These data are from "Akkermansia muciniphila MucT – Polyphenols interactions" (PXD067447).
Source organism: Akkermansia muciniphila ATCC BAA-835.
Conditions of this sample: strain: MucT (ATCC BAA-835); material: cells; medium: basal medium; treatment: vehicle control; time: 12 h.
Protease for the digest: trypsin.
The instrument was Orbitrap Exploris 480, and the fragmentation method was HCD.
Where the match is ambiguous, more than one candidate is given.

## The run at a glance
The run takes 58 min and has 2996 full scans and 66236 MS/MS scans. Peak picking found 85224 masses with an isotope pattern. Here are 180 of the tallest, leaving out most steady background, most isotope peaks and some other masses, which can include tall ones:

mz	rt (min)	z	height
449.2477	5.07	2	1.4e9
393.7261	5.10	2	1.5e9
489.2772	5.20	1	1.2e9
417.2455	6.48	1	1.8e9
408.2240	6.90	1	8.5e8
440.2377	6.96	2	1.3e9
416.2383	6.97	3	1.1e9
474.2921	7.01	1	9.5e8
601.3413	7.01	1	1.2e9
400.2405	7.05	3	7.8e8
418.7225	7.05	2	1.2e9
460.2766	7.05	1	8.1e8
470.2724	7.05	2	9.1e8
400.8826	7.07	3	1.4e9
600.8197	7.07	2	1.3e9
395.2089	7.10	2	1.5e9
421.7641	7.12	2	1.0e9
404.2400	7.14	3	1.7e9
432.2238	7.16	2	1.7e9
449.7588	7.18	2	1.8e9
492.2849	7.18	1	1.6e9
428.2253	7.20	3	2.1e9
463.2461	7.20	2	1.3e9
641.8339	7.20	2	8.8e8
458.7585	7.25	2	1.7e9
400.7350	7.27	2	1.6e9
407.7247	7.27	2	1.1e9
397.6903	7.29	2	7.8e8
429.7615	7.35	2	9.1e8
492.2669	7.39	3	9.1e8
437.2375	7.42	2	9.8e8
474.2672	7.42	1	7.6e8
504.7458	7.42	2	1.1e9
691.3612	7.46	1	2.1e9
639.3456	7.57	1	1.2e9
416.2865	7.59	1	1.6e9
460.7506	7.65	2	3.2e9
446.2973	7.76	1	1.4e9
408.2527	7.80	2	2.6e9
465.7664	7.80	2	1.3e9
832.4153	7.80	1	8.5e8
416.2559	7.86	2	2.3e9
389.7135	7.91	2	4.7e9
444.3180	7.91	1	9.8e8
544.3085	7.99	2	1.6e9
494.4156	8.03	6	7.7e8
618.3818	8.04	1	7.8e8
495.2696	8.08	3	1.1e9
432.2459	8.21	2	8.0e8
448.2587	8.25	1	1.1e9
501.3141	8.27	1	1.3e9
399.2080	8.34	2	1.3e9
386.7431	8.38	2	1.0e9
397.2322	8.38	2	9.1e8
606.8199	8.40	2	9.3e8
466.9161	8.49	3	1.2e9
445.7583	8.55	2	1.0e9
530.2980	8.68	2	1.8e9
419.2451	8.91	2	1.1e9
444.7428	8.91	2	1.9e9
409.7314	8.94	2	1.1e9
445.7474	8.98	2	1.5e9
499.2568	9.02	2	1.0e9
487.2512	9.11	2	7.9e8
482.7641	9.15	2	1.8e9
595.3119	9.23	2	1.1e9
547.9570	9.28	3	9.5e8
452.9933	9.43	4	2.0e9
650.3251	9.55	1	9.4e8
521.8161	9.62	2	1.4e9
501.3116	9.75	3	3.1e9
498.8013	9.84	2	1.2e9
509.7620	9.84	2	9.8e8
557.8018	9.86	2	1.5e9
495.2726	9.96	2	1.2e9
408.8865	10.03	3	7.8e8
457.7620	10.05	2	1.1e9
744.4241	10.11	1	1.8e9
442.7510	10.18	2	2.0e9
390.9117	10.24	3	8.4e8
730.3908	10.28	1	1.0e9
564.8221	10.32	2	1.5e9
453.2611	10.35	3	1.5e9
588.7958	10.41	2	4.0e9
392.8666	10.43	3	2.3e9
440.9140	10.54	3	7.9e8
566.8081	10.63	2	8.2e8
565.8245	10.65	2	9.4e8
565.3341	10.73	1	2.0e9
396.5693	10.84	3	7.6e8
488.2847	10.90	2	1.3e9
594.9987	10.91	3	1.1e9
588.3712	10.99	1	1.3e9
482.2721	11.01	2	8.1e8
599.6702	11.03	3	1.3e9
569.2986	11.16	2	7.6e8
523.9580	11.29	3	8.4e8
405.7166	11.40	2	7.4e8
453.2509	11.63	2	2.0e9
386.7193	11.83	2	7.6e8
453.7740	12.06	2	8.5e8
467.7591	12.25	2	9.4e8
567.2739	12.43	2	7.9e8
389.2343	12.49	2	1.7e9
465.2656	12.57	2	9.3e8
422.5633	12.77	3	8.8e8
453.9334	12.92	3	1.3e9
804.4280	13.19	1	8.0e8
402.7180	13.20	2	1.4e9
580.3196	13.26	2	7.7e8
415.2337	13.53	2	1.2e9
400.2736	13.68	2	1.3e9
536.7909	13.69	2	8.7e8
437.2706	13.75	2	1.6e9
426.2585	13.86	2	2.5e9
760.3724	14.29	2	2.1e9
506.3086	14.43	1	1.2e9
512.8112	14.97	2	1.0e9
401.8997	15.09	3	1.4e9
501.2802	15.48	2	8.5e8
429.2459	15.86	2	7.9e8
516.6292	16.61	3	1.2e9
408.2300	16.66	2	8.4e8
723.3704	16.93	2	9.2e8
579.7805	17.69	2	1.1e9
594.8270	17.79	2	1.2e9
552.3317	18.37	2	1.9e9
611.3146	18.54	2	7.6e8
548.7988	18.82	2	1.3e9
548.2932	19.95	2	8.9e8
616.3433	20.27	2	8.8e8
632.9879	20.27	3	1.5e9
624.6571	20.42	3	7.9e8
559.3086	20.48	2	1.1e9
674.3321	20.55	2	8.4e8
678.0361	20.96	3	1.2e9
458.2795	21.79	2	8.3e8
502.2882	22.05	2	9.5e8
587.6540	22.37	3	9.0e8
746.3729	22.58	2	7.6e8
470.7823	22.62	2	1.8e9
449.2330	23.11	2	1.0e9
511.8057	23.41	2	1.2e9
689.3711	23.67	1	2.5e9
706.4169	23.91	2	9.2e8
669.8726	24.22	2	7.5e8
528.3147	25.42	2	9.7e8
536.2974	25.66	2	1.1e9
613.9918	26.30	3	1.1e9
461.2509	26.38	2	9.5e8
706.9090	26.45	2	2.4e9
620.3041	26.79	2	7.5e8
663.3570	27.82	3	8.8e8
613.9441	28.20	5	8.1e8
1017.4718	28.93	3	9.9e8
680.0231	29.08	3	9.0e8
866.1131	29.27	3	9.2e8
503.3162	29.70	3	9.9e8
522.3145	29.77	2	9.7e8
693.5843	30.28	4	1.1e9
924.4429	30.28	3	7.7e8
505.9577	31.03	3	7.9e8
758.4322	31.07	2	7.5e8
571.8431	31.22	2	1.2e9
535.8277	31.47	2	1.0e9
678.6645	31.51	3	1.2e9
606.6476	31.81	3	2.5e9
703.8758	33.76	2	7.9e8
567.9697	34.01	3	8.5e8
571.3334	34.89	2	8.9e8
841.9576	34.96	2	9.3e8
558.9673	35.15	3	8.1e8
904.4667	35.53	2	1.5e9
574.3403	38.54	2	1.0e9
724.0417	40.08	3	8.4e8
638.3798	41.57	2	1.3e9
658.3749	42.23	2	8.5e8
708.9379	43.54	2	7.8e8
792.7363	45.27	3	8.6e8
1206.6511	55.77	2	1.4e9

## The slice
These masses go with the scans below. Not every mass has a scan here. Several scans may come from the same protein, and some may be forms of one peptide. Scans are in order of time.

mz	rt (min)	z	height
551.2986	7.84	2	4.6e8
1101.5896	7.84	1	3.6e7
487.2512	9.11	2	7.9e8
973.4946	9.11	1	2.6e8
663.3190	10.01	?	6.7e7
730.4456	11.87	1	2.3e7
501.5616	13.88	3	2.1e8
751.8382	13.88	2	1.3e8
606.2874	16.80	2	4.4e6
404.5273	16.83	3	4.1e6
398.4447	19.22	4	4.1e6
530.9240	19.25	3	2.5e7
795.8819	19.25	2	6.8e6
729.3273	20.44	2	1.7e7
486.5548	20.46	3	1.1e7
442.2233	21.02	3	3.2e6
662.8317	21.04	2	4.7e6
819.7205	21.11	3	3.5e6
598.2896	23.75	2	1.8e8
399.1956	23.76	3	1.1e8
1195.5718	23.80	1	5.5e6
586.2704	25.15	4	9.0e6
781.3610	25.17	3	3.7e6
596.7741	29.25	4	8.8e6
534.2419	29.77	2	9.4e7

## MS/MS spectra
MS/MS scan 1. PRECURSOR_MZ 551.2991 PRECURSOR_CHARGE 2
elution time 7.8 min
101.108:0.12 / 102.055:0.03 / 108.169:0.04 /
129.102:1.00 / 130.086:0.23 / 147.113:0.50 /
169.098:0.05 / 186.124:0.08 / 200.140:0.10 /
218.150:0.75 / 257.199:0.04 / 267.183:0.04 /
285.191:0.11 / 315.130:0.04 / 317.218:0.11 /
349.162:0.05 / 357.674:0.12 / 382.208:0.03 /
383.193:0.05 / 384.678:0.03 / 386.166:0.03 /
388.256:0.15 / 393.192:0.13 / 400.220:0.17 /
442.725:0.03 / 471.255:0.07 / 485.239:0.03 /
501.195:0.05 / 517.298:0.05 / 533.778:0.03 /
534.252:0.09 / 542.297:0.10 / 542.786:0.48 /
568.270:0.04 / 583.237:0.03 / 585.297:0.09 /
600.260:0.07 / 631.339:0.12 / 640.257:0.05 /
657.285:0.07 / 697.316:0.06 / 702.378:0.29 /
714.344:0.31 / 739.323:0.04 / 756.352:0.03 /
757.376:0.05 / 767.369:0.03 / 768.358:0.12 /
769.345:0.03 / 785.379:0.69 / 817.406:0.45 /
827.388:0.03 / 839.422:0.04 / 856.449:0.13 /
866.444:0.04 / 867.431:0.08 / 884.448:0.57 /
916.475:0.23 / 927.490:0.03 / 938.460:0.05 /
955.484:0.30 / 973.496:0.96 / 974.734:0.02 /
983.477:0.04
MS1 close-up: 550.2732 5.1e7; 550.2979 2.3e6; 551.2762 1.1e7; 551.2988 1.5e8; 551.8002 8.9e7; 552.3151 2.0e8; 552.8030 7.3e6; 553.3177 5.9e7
Best match: KGVDANEAVAK, probability 0.99
Fragment matches: 101.108 [a1] | 102.055 [immonium E] | 129.102 [y1-18] | 130.086 [y1-17] | 147.113 [y1] | 169.098 [b2-17] | 186.124 [b2] | 200.140 [y2-18] | 218.150 [y2] | 257.199 [a3] | 267.183 [b3-18] | 285.191 [b3] | 315.130 [internal-ANE] | 317.218 [y3] | 349.162 [b7-17^2] | 357.674 [b7^2] | 382.208 [b4-18] | 383.193 [b4-17] | 384.678 [b8-17^2] | 386.166 [internal-ANEA] | 388.256 [y4] | 393.192 [b8^2] | 400.220 [b4] | 442.725 [b9^2] | 471.255 [b5] | 517.298 [y5] | 542.297 [precursor-18^2] | 542.786 [precursor-17^2] | 568.270 [b6-17] | 585.297 [b6] | 631.339 [y6] | 697.316 [b7-17] | 702.378 [y7] | 714.344 [b7] | 767.369 [b8-18] | 768.358 [b8-17] | 785.379 [b8] | 817.406 [y8] | 856.449 [a9] | 866.444 [b9-18] | 884.448 [b9] | 916.475 [y9] | 927.490 [a10] | 938.460 [b10-17] | 955.484 [b10] | 973.496 [y10]

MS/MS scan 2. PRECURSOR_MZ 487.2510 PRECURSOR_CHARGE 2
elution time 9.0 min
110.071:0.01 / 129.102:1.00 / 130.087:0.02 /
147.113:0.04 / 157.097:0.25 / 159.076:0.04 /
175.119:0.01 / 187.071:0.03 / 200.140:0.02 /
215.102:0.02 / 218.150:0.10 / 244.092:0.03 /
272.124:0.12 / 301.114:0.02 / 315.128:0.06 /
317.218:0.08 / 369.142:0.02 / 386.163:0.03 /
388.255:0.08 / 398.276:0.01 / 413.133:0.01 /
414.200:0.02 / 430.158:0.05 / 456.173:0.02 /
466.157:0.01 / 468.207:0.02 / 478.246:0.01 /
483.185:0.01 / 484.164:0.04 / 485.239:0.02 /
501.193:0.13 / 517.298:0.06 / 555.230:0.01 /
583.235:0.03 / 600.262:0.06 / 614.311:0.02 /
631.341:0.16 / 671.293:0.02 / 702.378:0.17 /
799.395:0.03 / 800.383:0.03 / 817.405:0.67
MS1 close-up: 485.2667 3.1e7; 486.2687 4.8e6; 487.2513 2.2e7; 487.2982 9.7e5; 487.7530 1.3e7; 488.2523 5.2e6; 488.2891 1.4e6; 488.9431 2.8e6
Against scan 1, this peptide measures about 128.10 Da lighter. Shared peaks include scan 1's y1, y2, y3, y4, y5, y6, y7 and y8. Moved by the same mass: scan 1's b3 to 157.097 (b2 here), b4 to 272.124 (b3 here).
Best match: GVDANEAVAK, probability 0.99
Fragment matches: 129.102 [a2] | 130.087 [y1-17] | 147.113 [y1] | 157.097 [b2] | 159.076 [internal-DA-28] | 187.071 [internal-DA] | 200.140 [y2-18] | 215.102 [internal-VD] | 218.150 [y2] | 244.092 [internal-NE] | 272.124 [b3] | 301.114 [internal-DAN] | 315.128 [internal-ANE] | 317.218 [y3] | 388.255 [y4] | 414.200 [internal-NEAV] | 430.158 [internal-DANE] | 478.246 [precursor-18^2] | 517.298 [y5] | 614.311 [y6-17] | 631.341 [y6] | 702.378 [y7] | 799.395 [y8-18] | 800.383 [y8-17] | 817.405 [y8]

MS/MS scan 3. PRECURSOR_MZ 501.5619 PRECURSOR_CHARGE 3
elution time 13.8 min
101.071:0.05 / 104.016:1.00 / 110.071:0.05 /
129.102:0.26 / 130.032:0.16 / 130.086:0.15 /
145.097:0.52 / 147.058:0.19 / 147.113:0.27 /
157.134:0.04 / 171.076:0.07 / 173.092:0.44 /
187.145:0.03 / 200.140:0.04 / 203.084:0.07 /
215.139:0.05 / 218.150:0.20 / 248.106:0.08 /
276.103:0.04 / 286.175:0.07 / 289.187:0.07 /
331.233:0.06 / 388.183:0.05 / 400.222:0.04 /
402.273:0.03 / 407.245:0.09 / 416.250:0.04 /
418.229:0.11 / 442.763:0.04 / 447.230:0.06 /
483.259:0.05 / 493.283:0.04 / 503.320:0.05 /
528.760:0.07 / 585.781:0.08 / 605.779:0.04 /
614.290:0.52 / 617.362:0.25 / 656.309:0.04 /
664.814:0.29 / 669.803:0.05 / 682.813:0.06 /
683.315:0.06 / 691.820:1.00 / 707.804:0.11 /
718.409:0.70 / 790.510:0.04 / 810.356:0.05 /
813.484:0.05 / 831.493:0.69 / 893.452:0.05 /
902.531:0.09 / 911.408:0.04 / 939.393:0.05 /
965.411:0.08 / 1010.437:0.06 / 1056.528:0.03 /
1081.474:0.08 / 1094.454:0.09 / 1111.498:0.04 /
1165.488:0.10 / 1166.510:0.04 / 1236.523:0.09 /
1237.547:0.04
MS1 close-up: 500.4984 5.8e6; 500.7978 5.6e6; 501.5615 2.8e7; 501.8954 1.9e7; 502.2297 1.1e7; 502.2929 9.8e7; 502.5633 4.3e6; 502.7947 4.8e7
Best match: C[+71.0371]TGNYGRFDEAAK, probability 0.90
Fragment matches: 129.102 [y1-18] | 130.086 [y1-17] | 145.097 [y3^2] | 147.058 [a1] | 147.113 [y1] | 200.140 [y2-18] | 218.150 [y2] | 248.106 [a2] | 276.103 [b2] | 289.187 [y3] | 400.222 [y4-18] | 418.229 [y4] | 447.230 [y8^2] | 528.760 [y9^2] | 585.781 [y10^2] | 605.779 [y11-17^2] | 614.290 [y11^2] | 656.309 [y12-17^2] | 664.814 [y12^2] | 893.452 [y8]

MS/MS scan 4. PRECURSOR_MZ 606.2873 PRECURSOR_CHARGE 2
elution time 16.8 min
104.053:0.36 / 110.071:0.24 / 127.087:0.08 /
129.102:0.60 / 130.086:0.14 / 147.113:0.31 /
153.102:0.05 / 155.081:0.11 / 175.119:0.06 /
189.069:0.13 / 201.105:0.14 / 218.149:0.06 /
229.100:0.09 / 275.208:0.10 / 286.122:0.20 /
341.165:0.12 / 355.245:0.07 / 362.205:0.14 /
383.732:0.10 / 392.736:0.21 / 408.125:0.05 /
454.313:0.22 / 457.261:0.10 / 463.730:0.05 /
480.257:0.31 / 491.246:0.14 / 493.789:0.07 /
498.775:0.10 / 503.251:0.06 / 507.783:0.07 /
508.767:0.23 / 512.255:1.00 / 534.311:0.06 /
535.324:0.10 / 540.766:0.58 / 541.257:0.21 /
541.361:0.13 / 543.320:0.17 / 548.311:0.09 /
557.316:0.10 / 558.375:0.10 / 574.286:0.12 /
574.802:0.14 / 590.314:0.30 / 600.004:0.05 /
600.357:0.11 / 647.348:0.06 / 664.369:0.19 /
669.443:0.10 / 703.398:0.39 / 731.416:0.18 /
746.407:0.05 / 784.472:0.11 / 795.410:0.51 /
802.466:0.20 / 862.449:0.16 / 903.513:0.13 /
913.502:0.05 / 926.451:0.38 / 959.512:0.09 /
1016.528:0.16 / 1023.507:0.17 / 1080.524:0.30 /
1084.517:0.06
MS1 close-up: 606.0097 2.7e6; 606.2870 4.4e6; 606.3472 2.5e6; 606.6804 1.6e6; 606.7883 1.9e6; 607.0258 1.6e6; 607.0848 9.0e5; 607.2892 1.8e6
Best match: MGPMMEM[+15.9949]IKK, probability 0.99
Fragment matches: 104.053 [immonium M] | 127.087 [internal-GP-28] | 129.102 [y1-18] | 130.086 [y1-17] | 147.113 [y1] | 155.081 [internal-GP] | 189.069 [b2] | 201.105 [internal-PM-28] | 229.100 [internal-PM] | 275.208 [y2] | 286.122 [b3] | 408.125 [internal-MEM[+15.9949]] | 463.730 [y7^2] | 480.257 [y8-64^2] | 503.251 [y8-18^2] | 508.767 [y9-64^2] | 512.255 [y8^2] | 535.324 [y4] | 540.766 [y9^2] | 574.286 [precursor-64^2] | 647.348 [y5-17] | 664.369 [y5] | 731.416 [y6-64] | 795.410 [y6] | 862.449 [y7-64] | 926.451 [y7] | 1016.528 [y9-64] | 1023.507 [y8] | 1080.524 [y9]
Further peaks fit a co-eluting peptide: RVVVSKDETVIVEGSAK (3+), giving 218.149 [y2] | 355.245 [b3] | 362.205 [y4] | 454.313 [b4] | 491.246 [y5] | 590.314 [y6] | 669.443 [b6] | 703.398 [y7] | 784.472 [b7] | 802.466 [y8] | 903.513 [y9]

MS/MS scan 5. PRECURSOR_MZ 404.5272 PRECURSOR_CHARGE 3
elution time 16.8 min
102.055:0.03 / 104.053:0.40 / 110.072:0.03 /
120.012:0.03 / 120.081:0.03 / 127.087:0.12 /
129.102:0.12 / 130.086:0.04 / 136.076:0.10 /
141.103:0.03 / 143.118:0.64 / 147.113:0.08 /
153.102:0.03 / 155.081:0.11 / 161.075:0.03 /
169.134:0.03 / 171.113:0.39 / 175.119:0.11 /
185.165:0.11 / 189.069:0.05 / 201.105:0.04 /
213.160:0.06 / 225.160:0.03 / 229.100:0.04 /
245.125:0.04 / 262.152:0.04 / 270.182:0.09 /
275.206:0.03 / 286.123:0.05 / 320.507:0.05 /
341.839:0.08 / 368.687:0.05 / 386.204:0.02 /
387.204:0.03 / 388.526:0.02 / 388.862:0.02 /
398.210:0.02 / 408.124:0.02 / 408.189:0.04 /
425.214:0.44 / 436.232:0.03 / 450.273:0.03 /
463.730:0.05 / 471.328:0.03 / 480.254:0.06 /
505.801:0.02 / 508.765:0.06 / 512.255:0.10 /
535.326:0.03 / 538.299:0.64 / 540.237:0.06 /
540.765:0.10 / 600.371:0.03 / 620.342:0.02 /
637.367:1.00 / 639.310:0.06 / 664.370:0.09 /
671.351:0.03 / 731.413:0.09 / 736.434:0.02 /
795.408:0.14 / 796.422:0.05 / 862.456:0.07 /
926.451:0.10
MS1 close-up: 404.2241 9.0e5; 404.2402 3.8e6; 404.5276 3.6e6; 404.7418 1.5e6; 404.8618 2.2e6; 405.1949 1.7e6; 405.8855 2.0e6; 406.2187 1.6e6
Same neutral mass as scan 4, at another charge and at about the same time. Recurring here: that scan's y2, y4, y5, y6, y7, y7^2, y8^2 and y9^2.
Best match: MGPMMEM[+15.9949]IKK, probability 0.99
Fragment matches: 102.055 [immonium E] | 104.053 [immonium M] | 129.102 [y1-18] | 130.086 [y1-17] | 147.113 [y1] | 161.075 [a2] | 189.069 [b2] | 275.206 [y2] | 286.123 [b3] | 341.839 [y8^3] | 398.210 [y6^2] | 463.730 [y7^2] | 471.328 [y4-64] | 480.254 [y8-64^2] | 508.765 [y9-64^2] | 512.255 [y8^2] | 535.326 [y4] | 540.765 [y9^2] | 600.371 [y5-64] | 664.370 [y5] | 731.413 [y6-64] | 795.408 [y6] | 862.456 [y7-64] | 926.451 [y7]
Further peaks fit a co-eluting peptide: AVVLYSR (2+), giving 171.113 [b2] | 175.119 [y1] | 262.152 [y2] | 270.182 [b3] | 425.214 [y3] | 538.299 [y4] | 637.367 [y5] | 736.434 [y6]

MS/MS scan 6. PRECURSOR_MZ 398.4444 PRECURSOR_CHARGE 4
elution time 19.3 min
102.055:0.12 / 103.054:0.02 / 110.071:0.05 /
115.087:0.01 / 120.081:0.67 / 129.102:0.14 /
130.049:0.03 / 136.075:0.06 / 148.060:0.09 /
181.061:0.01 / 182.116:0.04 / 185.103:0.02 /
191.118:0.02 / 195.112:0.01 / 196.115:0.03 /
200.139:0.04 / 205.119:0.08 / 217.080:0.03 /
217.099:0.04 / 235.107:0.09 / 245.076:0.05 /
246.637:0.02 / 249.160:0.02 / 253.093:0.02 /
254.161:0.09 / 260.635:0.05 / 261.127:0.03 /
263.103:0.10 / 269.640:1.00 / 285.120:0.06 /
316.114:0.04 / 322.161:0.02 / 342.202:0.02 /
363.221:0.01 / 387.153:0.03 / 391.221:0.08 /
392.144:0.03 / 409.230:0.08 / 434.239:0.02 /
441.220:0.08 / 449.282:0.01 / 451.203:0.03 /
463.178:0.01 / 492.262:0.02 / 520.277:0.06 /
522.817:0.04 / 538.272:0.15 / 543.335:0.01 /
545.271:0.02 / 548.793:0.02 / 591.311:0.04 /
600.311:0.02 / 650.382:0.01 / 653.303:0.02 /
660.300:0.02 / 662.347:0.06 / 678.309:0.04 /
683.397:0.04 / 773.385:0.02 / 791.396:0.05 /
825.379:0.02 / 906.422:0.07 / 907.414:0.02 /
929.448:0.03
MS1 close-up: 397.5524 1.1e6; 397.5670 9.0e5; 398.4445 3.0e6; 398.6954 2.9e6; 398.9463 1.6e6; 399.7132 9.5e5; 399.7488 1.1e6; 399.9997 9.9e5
Best match: FDEAAKYIDPRHE, probability 0.99
Fragment matches: 102.055 [immonium E] | 110.071 [immonium H] | 120.081 [immonium F] | 130.049 [y1-18] | 136.075 [immonium Y] | 148.060 [y1] | 200.139 [internal-AK] | 217.080 [internal-DE-28] | 235.107 [a2] | 245.076 [internal-DE] | 254.161 [internal-PR] | 260.635 [y4-18^2] | 261.127 [y4-17^2] | 263.103 [b2] | 269.640 [y4^2] | 285.120 [y2] | 316.114 [internal-DEA] | 387.153 [internal-DEAA] | 391.221 [internal-PRH] | 392.144 [b3] | 434.239 [internal-AAKY] | 441.220 [y3] | 463.178 [b4] | 520.277 [internal-KYID] | 538.272 [y4] | 591.311 [y10-18^2] | 600.311 [y10^2] | 653.303 [y5] | 825.379 [b7] | 929.448 [y7]

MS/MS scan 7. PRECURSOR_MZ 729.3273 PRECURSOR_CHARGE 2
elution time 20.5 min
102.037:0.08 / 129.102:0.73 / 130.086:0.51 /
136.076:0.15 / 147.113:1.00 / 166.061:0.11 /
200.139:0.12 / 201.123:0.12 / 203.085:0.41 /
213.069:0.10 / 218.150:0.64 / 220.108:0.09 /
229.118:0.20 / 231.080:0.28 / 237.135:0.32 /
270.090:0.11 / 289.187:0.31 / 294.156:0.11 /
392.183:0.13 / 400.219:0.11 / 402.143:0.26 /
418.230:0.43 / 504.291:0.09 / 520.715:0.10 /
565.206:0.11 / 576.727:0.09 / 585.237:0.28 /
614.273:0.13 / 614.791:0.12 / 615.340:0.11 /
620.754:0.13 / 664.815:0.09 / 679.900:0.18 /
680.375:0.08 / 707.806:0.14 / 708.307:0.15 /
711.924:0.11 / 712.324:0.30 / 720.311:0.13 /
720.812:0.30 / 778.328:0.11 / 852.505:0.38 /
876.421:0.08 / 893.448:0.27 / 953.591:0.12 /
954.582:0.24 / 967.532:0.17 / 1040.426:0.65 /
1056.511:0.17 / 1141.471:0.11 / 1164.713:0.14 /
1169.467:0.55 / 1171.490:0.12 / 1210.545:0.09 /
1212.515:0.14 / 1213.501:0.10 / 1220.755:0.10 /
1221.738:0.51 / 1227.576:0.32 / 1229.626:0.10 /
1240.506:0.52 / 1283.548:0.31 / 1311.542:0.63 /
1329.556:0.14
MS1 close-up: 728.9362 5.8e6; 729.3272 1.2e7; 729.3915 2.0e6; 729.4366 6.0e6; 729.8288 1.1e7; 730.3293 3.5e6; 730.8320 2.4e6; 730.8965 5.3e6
Against scan 3, this peptide measures about 45.02 Da lighter. The peaks in common include that scan's y1, y2, y3, y4, y8 and y12^2. Shifted by that mass: scan 3's b2 to 231.080.
Best match: [+26.0157]-CTGNYGRFDEAAK, probability 0.85; else another sequence or form, probability 0.15
Fragment matches: 102.037 [a1] | 129.102 [y1-18] | 130.086 [y1-17] | 136.076 [immonium Y] | 147.113 [y1] | 200.139 [y2-18] | 201.123 [y2-17] | 203.085 [a2] | 213.069 [b2-18] | 218.150 [y2] | 231.080 [b2] | 270.090 [b3-18] | 289.187 [y3] | 400.219 [y4-18] | 402.143 [b4] | 418.230 [y4] | 520.715 [b9^2] | 565.206 [b5] | 576.727 [b10-17^2] | 585.237 [b10^2] | 620.754 [b11^2] | 664.815 [y12^2] | 720.812 [precursor-17^2] | 778.328 [b7] | 876.421 [y8-17] | 893.448 [y8] | 1040.426 [b9] | 1056.511 [y9] | 1141.471 [a10] | 1169.467 [b10] | 1210.545 [y11-17] | 1212.515 [a11] | 1227.576 [y11] | 1240.506 [b11] | 1283.548 [a12] | 1311.542 [b12]

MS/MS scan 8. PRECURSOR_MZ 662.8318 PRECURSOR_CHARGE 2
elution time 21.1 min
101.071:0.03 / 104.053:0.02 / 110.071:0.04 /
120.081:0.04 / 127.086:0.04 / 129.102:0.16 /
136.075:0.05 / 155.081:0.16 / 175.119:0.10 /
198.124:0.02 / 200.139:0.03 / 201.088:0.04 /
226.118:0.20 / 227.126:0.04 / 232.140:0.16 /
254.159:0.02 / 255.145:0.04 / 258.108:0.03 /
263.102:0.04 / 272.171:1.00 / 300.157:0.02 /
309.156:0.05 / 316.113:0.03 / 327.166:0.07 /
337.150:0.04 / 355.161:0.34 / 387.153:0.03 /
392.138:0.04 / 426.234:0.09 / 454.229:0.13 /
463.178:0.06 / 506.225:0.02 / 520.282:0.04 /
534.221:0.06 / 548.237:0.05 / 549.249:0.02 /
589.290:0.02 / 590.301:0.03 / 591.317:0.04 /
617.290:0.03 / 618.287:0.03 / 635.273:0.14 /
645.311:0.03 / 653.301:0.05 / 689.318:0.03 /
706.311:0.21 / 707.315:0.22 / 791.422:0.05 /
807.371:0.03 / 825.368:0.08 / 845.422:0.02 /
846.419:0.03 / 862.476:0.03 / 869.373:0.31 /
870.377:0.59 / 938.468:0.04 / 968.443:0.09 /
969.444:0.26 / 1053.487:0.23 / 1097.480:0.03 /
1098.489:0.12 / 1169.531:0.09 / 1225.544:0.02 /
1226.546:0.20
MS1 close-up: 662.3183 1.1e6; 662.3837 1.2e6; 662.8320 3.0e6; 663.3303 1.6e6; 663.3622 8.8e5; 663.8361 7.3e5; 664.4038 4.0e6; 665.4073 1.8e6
Compared with scan 6, the neutral mass is about 266.10 Da lighter. Shared peaks include that scan's b2, b3, b4 and b7. Moved by the same mass: scan 6's y3 to 175.119 (y1 here), y4 to 272.171 (y2 here).
Best match: FDEAAKYIDPR, probability 0.99
Fragment matches: 120.081 [immonium F] | 136.075 [immonium Y] | 175.119 [y1] | 254.159 [y2-18] | 255.145 [y2-17] | 263.102 [b2] | 272.171 [y2] | 316.113 [internal-DEA] | 387.153 [internal-DEAA] | 392.138 [b3] | 463.178 [b4] | 506.225 [a5] | 534.221 [b5] | 589.290 [y10^2] | 807.371 [b7-18] | 825.368 [b7] | 862.476 [y7] | 938.468 [b8] | 1053.487 [b9]

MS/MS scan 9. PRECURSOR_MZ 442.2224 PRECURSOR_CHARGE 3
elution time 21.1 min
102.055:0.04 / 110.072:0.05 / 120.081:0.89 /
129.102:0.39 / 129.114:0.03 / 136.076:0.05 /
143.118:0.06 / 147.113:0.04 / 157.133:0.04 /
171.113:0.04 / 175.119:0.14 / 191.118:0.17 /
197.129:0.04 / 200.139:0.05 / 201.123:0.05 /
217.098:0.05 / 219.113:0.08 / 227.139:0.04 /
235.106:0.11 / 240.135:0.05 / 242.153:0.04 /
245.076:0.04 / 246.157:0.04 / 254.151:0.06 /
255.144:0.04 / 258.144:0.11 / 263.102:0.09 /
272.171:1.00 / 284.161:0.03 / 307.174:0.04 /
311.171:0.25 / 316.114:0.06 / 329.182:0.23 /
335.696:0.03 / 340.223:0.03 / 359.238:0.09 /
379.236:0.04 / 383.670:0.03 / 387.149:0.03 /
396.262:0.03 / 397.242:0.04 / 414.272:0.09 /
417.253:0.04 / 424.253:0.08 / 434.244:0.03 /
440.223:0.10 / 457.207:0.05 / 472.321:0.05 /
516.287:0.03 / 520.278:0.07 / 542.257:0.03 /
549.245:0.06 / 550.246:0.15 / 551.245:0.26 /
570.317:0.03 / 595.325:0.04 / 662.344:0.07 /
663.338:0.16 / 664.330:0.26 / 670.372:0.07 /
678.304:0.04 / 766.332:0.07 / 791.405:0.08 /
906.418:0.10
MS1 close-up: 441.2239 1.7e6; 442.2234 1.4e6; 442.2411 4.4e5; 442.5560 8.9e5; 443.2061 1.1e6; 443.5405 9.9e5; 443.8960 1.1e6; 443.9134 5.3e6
The same neutral mass as scan 8, in a different charge state and at about the same time. Recurring here: scan 8's b2, y1 and y2.
Best match: FDEAAKYIDPR, probability 0.90
Fragment matches: 102.055 [immonium E] | 120.081 [immonium F] | 129.114 [immonium R] | 136.076 [immonium Y] | 175.119 [y1] | 235.106 [a2] | 255.144 [y2-17] | 263.102 [b2] | 272.171 [y2] | 316.114 [internal-DEA] | 387.149 [internal-DEAA] | 520.278 [internal-KYID] | 663.338 [y5]

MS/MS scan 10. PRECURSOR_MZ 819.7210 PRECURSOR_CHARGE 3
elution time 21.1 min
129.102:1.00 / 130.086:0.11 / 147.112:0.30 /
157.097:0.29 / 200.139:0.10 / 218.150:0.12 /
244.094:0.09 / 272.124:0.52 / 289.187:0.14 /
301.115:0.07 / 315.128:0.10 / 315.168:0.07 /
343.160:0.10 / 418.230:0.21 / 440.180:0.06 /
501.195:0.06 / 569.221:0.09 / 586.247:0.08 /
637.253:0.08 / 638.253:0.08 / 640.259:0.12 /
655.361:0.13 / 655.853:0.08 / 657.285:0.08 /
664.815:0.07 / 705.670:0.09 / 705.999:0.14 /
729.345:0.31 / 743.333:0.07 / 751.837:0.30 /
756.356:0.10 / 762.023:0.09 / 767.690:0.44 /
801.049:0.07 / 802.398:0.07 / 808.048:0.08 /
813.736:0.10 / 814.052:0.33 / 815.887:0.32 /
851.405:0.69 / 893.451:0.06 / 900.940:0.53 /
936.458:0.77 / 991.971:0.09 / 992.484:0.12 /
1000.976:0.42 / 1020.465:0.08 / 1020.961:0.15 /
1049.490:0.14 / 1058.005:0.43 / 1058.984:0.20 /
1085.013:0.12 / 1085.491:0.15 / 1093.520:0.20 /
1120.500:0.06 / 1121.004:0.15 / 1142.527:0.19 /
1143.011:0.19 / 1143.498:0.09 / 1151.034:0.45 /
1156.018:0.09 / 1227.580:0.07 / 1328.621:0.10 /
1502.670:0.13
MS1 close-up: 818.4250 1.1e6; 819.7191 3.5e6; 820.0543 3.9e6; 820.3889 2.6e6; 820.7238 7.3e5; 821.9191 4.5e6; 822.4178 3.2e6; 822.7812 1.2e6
Relative to scan 3, this peptide measures about 954.48 Da heavier. Recurring here: that scan's y1, y2, y3, y4, y8 and y12^2.
Best match: GVDANEAVAKC[+71.0371]TGNYGRFDEAAK, probability 0.90
Fragment matches: 129.102 [a2] | 130.086 [y1-17] | 147.112 [y1] | 157.097 [b2] | 200.139 [y2-18] | 218.150 [y2] | 244.094 [internal-NE] | 272.124 [b3] | 289.187 [y3] | 301.115 [internal-DAN] | 315.128 [internal-ANE] | 315.168 [a4] | 343.160 [b4] | 418.230 [y4] | 440.180 [b5-17] | 569.221 [b6-17] | 586.247 [b6] | 640.259 [b7-17] | 657.285 [b7] | 664.815 [y12^2] | 729.345 [y20^3] | 743.333 [y13-17^2] | 751.837 [y13^2] | 756.356 [b8] | 767.690 [y21^3] | 814.052 [precursor-17^3] | 815.887 [y14^2] | 851.405 [y15^2] | 893.451 [y8] | 900.940 [y16^2] | 936.458 [y17^2] | 991.971 [y18-18^2] | 1000.976 [y18^2] | 1020.465 [b19^2] | 1020.961 [b19^2 13C] | 1049.490 [y19-17^2] | 1058.005 [y19^2] | 1085.013 [y20-17^2] | 1093.520 [y20^2] | 1120.500 [b21^2] | 1121.004 [b21^2 13C] | 1142.527 [y21-17^2] | 1151.034 [y21^2] | 1156.018 [b22^2] | 1227.580 [y11] | 1328.621 [y12] | 1502.670 [y13]

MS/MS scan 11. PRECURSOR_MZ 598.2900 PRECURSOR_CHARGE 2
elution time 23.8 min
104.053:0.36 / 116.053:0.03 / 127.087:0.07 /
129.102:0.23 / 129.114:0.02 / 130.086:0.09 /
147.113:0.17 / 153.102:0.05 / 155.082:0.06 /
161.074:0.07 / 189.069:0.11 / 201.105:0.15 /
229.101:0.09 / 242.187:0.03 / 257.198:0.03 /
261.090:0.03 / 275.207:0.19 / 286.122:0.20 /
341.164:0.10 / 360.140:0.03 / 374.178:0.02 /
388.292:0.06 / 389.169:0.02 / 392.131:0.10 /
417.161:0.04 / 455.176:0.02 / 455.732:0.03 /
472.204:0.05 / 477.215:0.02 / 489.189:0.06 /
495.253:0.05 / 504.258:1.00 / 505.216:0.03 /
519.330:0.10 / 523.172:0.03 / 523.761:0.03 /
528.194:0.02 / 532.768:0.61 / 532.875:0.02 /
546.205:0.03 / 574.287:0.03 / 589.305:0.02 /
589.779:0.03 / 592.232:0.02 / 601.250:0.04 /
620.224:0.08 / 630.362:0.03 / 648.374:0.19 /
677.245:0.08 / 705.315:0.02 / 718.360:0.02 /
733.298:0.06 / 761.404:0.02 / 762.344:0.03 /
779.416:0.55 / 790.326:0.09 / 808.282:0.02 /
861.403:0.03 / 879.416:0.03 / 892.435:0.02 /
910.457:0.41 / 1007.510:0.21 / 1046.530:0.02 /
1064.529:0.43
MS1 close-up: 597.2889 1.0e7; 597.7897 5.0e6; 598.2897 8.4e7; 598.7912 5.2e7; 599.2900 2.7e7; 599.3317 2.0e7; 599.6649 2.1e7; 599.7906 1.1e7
Against scan 5, the neutral mass is about 15.99 Da lighter. Shared peaks include scan 5's b2, b3, y1 and y2. Moved by the same mass, divided by the ion's charge: scan 5's y4 to 519.330, y5 to 648.374, y6 to 779.416, y7 to 910.457, y7^2 to 455.732.
Best match: MGPMMEMIKK, probability 0.99
Fragment matches: 104.053 [immonium M] | 127.087 [internal-GP-28] | 129.102 [y1-18] | 130.086 [y1-17] | 147.113 [y1] | 155.082 [internal-GP] | 161.074 [a2] | 189.069 [b2] | 201.105 [internal-PM-28] | 229.101 [internal-PM] | 242.187 [internal-IK] | 257.198 [y2-18] | 261.090 [internal-ME] | 275.207 [y2] | 286.122 [b3] | 360.140 [internal-PMM] | 388.292 [y3] | 389.169 [a4] | 392.131 [internal-MME] | 417.161 [b4] | 455.732 [y7^2] | 495.253 [y8-18^2] | 504.258 [y8^2] | 505.216 [internal-MEMI] | 519.330 [y4] | 523.172 [internal-MMEM] | 523.761 [y9-18^2] | 532.768 [y9^2] | 589.779 [precursor-17^2] | 620.224 [internal-PMMEM] | 630.362 [y5-18] | 648.374 [y5] | 677.245 [b6] | 761.404 [y6-18] | 779.416 [y6] | 808.282 [b7] | 910.457 [y7] | 1007.510 [y8] | 1064.529 [y9]

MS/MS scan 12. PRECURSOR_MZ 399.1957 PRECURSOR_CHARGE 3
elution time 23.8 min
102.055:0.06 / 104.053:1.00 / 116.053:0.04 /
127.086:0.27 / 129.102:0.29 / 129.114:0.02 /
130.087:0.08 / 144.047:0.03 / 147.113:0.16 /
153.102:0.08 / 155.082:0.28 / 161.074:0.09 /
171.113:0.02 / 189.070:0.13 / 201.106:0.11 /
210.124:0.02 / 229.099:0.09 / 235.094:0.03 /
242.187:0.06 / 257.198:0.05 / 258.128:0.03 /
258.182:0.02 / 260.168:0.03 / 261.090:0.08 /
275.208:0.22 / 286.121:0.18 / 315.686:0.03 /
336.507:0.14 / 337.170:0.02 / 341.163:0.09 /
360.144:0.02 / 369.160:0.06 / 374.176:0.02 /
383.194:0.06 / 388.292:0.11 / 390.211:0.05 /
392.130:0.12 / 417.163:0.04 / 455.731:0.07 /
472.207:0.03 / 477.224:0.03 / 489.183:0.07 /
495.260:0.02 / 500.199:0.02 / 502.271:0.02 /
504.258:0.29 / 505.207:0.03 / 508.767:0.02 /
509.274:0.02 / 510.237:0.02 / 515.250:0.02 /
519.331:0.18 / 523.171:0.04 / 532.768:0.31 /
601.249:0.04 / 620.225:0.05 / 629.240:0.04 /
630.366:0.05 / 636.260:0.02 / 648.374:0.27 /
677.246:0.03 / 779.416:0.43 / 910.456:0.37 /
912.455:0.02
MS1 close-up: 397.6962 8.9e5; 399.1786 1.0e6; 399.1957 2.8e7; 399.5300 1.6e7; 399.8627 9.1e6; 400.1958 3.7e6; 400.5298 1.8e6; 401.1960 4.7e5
Same neutral mass as scan 11, at another charge and at about the same time. Shared peaks include that scan's y3, y4, y5, y6, y7, y7^2, y8^2 and y9^2.
Best match: MGPMMEMIKK, probability 0.99
Fragment matches: 102.055 [immonium E] | 104.053 [immonium M] | 127.086 [internal-GP-28] | 129.102 [y1-18] | 130.087 [y1-17] | 147.113 [y1] | 155.082 [internal-GP] | 161.074 [a2] | 189.070 [b2] | 201.106 [internal-PM-28] | 229.099 [internal-PM] | 242.187 [internal-IK] | 257.198 [y2-18] | 258.128 [a3] | 258.182 [y2-17] | 260.168 [y4^2] | 261.090 [internal-ME] | 275.208 [y2] | 286.121 [b3] | 315.686 [y5-18^2] | 336.507 [y8^3] | 360.144 [internal-PMM] | 374.176 [internal-EMI] | 388.292 [y3] | 390.211 [y6^2] | 392.130 [internal-MME] | 417.163 [b4] | 455.731 [y7^2] | 489.183 [internal-PMME] | 502.271 [internal-EMIK] | 504.258 [y8^2] | 519.331 [y4] | 523.171 [internal-MMEM] | 532.768 [y9^2] | 620.225 [internal-PMMEM] | 630.366 [y5-18] | 648.374 [y5] | 677.246 [b6] | 779.416 [y6] | 910.456 [y7]

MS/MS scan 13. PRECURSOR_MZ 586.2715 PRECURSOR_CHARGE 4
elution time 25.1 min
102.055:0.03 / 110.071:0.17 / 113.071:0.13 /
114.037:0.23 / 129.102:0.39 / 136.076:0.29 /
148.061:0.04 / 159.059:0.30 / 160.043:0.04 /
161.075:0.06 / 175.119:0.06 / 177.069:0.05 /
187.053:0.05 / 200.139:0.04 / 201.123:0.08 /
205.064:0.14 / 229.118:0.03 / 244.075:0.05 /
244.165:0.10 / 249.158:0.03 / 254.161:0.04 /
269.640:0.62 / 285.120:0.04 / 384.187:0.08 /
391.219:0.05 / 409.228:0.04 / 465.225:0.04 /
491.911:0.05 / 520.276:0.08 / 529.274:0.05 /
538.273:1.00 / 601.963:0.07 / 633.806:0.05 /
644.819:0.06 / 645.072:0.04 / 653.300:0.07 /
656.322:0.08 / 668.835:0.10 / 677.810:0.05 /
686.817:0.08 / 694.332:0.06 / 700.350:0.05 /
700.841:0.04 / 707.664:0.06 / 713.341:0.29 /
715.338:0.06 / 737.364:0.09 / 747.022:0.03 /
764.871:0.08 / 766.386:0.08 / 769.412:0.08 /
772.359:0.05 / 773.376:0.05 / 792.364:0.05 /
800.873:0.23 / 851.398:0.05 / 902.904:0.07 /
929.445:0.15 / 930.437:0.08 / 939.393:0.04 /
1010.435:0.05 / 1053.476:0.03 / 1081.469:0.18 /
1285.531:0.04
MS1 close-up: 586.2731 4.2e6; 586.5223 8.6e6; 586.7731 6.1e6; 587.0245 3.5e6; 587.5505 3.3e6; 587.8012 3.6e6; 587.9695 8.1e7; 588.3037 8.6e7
Compared with scan 6, the neutral mass is about 751.31 Da heavier. Shared peaks include scan 6's y1, y2, y4, y4^2, y5 and y7.
Best match: CTGNYGRFDEAAKYIDPRHE, probability 0.99
Fragment matches: 102.055 [immonium E] | 110.071 [immonium H] | 136.076 [immonium Y] | 148.061 [y1] | 177.069 [a2] | 187.053 [b2-18] | 200.139 [internal-AK] | 201.123 [internal-ID-28] | 205.064 [b2] | 229.118 [internal-ID] | 244.075 [b3-18] | 254.161 [internal-PR] | 269.640 [y4^2] | 285.120 [y2] | 391.219 [internal-PRH] | 465.225 [y7^2] | 520.276 [y8-18^2] | 529.274 [y8^2] | 538.273 [y4] | 601.963 [y15^3] | 653.300 [y5] | 656.322 [y16^3] | 694.332 [y17^3] | 713.341 [y18^3] | 747.022 [y19^3] | 766.386 [y6] | 902.904 [b16^2] | 929.445 [y7] | 1285.531 [b12]

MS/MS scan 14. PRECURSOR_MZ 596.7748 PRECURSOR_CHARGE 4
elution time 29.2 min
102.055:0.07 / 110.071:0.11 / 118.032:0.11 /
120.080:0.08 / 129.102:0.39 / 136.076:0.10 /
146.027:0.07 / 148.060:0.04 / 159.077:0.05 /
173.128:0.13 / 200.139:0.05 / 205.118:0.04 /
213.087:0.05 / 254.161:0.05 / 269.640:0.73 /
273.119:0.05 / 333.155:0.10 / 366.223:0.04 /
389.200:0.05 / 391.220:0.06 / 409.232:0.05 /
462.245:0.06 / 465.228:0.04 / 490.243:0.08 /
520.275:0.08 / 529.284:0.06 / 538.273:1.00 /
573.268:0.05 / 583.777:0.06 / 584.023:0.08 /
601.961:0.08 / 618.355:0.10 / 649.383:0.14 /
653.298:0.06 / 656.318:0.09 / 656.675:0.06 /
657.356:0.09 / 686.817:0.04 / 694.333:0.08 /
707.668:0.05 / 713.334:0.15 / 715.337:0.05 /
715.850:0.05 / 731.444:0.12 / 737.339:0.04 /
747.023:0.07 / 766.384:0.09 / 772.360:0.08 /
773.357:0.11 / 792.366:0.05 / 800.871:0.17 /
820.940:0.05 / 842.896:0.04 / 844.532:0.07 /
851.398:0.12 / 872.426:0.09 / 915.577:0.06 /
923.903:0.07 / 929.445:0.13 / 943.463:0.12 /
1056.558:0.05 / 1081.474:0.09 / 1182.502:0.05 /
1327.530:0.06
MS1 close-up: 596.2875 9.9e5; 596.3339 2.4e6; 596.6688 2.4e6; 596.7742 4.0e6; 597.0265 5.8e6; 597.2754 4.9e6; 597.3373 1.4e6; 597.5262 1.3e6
Compared with scan 13, the neutral mass is about 42.01 Da heavier. Recurring here: that scan's y6, y7, y7^2, y15^3, y16^3, y17^3, y18^3 and y19^3. Shifted by that mass, divided by the ion's charge: scan 13's b12 to 1327.530, b16^2 to 923.903.
Best match: [+42.0106]-CTGNYGRFDEAAKYIDPRHE, probability 0.70; else CTGNYGRFDEAAK[+42.0106]YIDPRHE, probability 0.25
Fragment matches under the best match: 102.055 [immonium E] | 110.071 [immonium H] | 118.032 [a1] | 120.080 [immonium F] | 136.076 [immonium Y] | 146.027 [b1] | 148.060 [y1] | 159.077 [internal-TG] | 200.139 [internal-AK] | 213.087 [internal-DP] | 254.161 [internal-PR] | 269.640 [y4^2] | 273.119 [internal-TGN] | 391.220 [internal-PRH] | 465.228 [y7^2] | 520.275 [internal-KYID] | 538.273 [y4] | 601.961 [y15^3] | 653.298 [y5] | 656.318 [y16^3] | 694.333 [y17^3] | 713.334 [y18^3] | 747.023 [y19^3] | 766.384 [y6] | 923.903 [b16^2] | 929.445 [y7] | 1327.530 [b12]

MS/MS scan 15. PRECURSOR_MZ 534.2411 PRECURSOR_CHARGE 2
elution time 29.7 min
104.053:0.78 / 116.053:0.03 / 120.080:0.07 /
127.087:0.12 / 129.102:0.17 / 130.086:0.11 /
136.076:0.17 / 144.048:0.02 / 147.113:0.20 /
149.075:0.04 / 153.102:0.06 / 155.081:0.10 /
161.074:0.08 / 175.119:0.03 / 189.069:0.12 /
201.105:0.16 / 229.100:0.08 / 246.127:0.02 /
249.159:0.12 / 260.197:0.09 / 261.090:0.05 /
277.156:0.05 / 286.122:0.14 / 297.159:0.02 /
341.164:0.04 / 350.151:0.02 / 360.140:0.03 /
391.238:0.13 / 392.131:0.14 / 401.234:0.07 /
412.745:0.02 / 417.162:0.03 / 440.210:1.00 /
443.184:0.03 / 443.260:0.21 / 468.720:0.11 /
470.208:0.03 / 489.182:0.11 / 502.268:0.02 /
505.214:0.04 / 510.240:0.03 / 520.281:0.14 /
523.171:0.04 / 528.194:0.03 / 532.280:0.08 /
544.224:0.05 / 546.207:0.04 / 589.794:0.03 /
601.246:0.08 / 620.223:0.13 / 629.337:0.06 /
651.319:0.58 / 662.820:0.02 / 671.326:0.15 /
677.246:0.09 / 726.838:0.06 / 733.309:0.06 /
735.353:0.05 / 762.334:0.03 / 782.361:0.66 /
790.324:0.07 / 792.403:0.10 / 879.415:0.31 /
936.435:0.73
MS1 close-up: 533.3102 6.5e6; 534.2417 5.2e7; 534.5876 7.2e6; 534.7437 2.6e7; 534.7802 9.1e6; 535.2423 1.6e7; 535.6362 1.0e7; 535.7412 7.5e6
Compared with scan 12, the neutral mass is about 128.10 Da lighter. Recurring here: that scan's b2, b3, b4, b6 and y1. Moved by the same mass: that scan's y3 to 260.197 (y2 here), y4 to 391.238 (y3 here), y5 to 520.281 (y4 here), y6 to 651.319 (y5 here), y7 to 782.361 (y6 here).
Best match: MGPMMEMIK, probability 0.99
Fragment matches: 104.053 [immonium M] | 127.087 [internal-GP-28] | 129.102 [y1-18] | 130.086 [y1-17] | 147.113 [y1] | 155.081 [internal-GP] | 161.074 [a2] | 189.069 [b2] | 201.105 [internal-PM-28] | 229.100 [internal-PM] | 260.197 [y2] | 261.090 [internal-ME] | 286.122 [b3] | 360.140 [internal-PMM] | 391.238 [y3] | 392.131 [internal-MME] | 417.162 [b4] | 440.210 [y7^2] | 468.720 [y8^2] | 489.182 [internal-PMME] | 502.268 [y4-18] | 505.214 [internal-MEMI] | 520.281 [y4] | 523.171 [internal-MMEM] | 620.223 [internal-PMMEM] | 651.319 [y5] | 677.246 [b6] | 733.309 [internal-PMMEMI] | 782.361 [y6] | 879.415 [y7] | 936.435 [y8]

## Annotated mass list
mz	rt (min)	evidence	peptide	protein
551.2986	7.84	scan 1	KGVDANEAVAK	NIF system FeS cluster assembly NifU N-terminal domain-containing protein (B2UNK0)
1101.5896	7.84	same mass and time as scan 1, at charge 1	KGVDANEAVAK	NIF system FeS cluster assembly NifU N-terminal domain-containing protein (B2UNK0)
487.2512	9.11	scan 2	GVDANEAVAK	NIF system FeS cluster assembly NifU N-terminal domain-containing protein (B2UNK0)
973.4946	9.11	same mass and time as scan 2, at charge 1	GVDANEAVAK	NIF system FeS cluster assembly NifU N-terminal domain-containing protein (B2UNK0)
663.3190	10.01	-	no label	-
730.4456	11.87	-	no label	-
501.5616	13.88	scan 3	C[+71.0371]TGNYGRFDEAAK	NIF system FeS cluster assembly NifU N-terminal domain-containing protein (B2UNK0)
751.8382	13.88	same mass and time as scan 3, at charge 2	C[+71.0371]TGNYGRFDEAAK	NIF system FeS cluster assembly NifU N-terminal domain-containing protein (B2UNK0)
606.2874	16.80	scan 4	MGPMMEM[+15.9949]IKK	NIF system FeS cluster assembly NifU N-terminal domain-containing protein (B2UNK0)
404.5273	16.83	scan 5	MGPMMEM[+15.9949]IKK	NIF system FeS cluster assembly NifU N-terminal domain-containing protein (B2UNK0)
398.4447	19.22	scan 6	FDEAAKYIDPRHE	NIF system FeS cluster assembly NifU N-terminal domain-containing protein (B2UNK0)
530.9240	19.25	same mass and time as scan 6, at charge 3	FDEAAKYIDPRHE	NIF system FeS cluster assembly NifU N-terminal domain-containing protein (B2UNK0)
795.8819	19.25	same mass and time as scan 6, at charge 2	FDEAAKYIDPRHE	NIF system FeS cluster assembly NifU N-terminal domain-containing protein (B2UNK0)
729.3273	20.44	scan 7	[+26.0157]-CTGNYGRFDEAAK	NIF system FeS cluster assembly NifU N-terminal domain-containing protein (B2UNK0)
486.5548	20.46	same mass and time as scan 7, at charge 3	[+26.0157]-CTGNYGRFDEAAK	NIF system FeS cluster assembly NifU N-terminal domain-containing protein (B2UNK0)
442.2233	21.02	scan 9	FDEAAKYIDPR	NIF system FeS cluster assembly NifU N-terminal domain-containing protein (B2UNK0)
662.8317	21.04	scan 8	FDEAAKYIDPR	NIF system FeS cluster assembly NifU N-terminal domain-containing protein (B2UNK0)
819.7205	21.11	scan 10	GVDANEAVAKC[+71.0371]TGNYGRFDEAAK	NIF system FeS cluster assembly NifU N-terminal domain-containing protein (B2UNK0)
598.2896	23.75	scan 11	MGPMMEMIKK	NIF system FeS cluster assembly NifU N-terminal domain-containing protein (B2UNK0)
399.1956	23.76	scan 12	MGPMMEMIKK	NIF system FeS cluster assembly NifU N-terminal domain-containing protein (B2UNK0)
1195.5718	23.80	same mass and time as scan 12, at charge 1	MGPMMEMIKK	NIF system FeS cluster assembly NifU N-terminal domain-containing protein (B2UNK0)
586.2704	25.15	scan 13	CTGNYGRFDEAAKYIDPRHE	NIF system FeS cluster assembly NifU N-terminal domain-containing protein (B2UNK0)
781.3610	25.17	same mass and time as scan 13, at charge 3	CTGNYGRFDEAAKYIDPRHE	NIF system FeS cluster assembly NifU N-terminal domain-containing protein (B2UNK0)
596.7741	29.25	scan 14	[+42.0106]-CTGNYGRFDEAAKYIDPRHE (site uncertain)	NIF system FeS cluster assembly NifU N-terminal domain-containing protein (B2UNK0)
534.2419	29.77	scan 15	MGPMMEMIK	NIF system FeS cluster assembly NifU N-terminal domain-containing protein (B2UNK0)

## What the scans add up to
- Scans 1, 2, 3, 4, 5, 6, 7, 8, 9, 10, 11, 12, 13, 14 and 15: 9 peptides of NIF system FeS cluster assembly NifU N-terminal domain-containing protein (Amuc_1902, B2UNK0). These scans cover residues 191-230 of its 230 residues.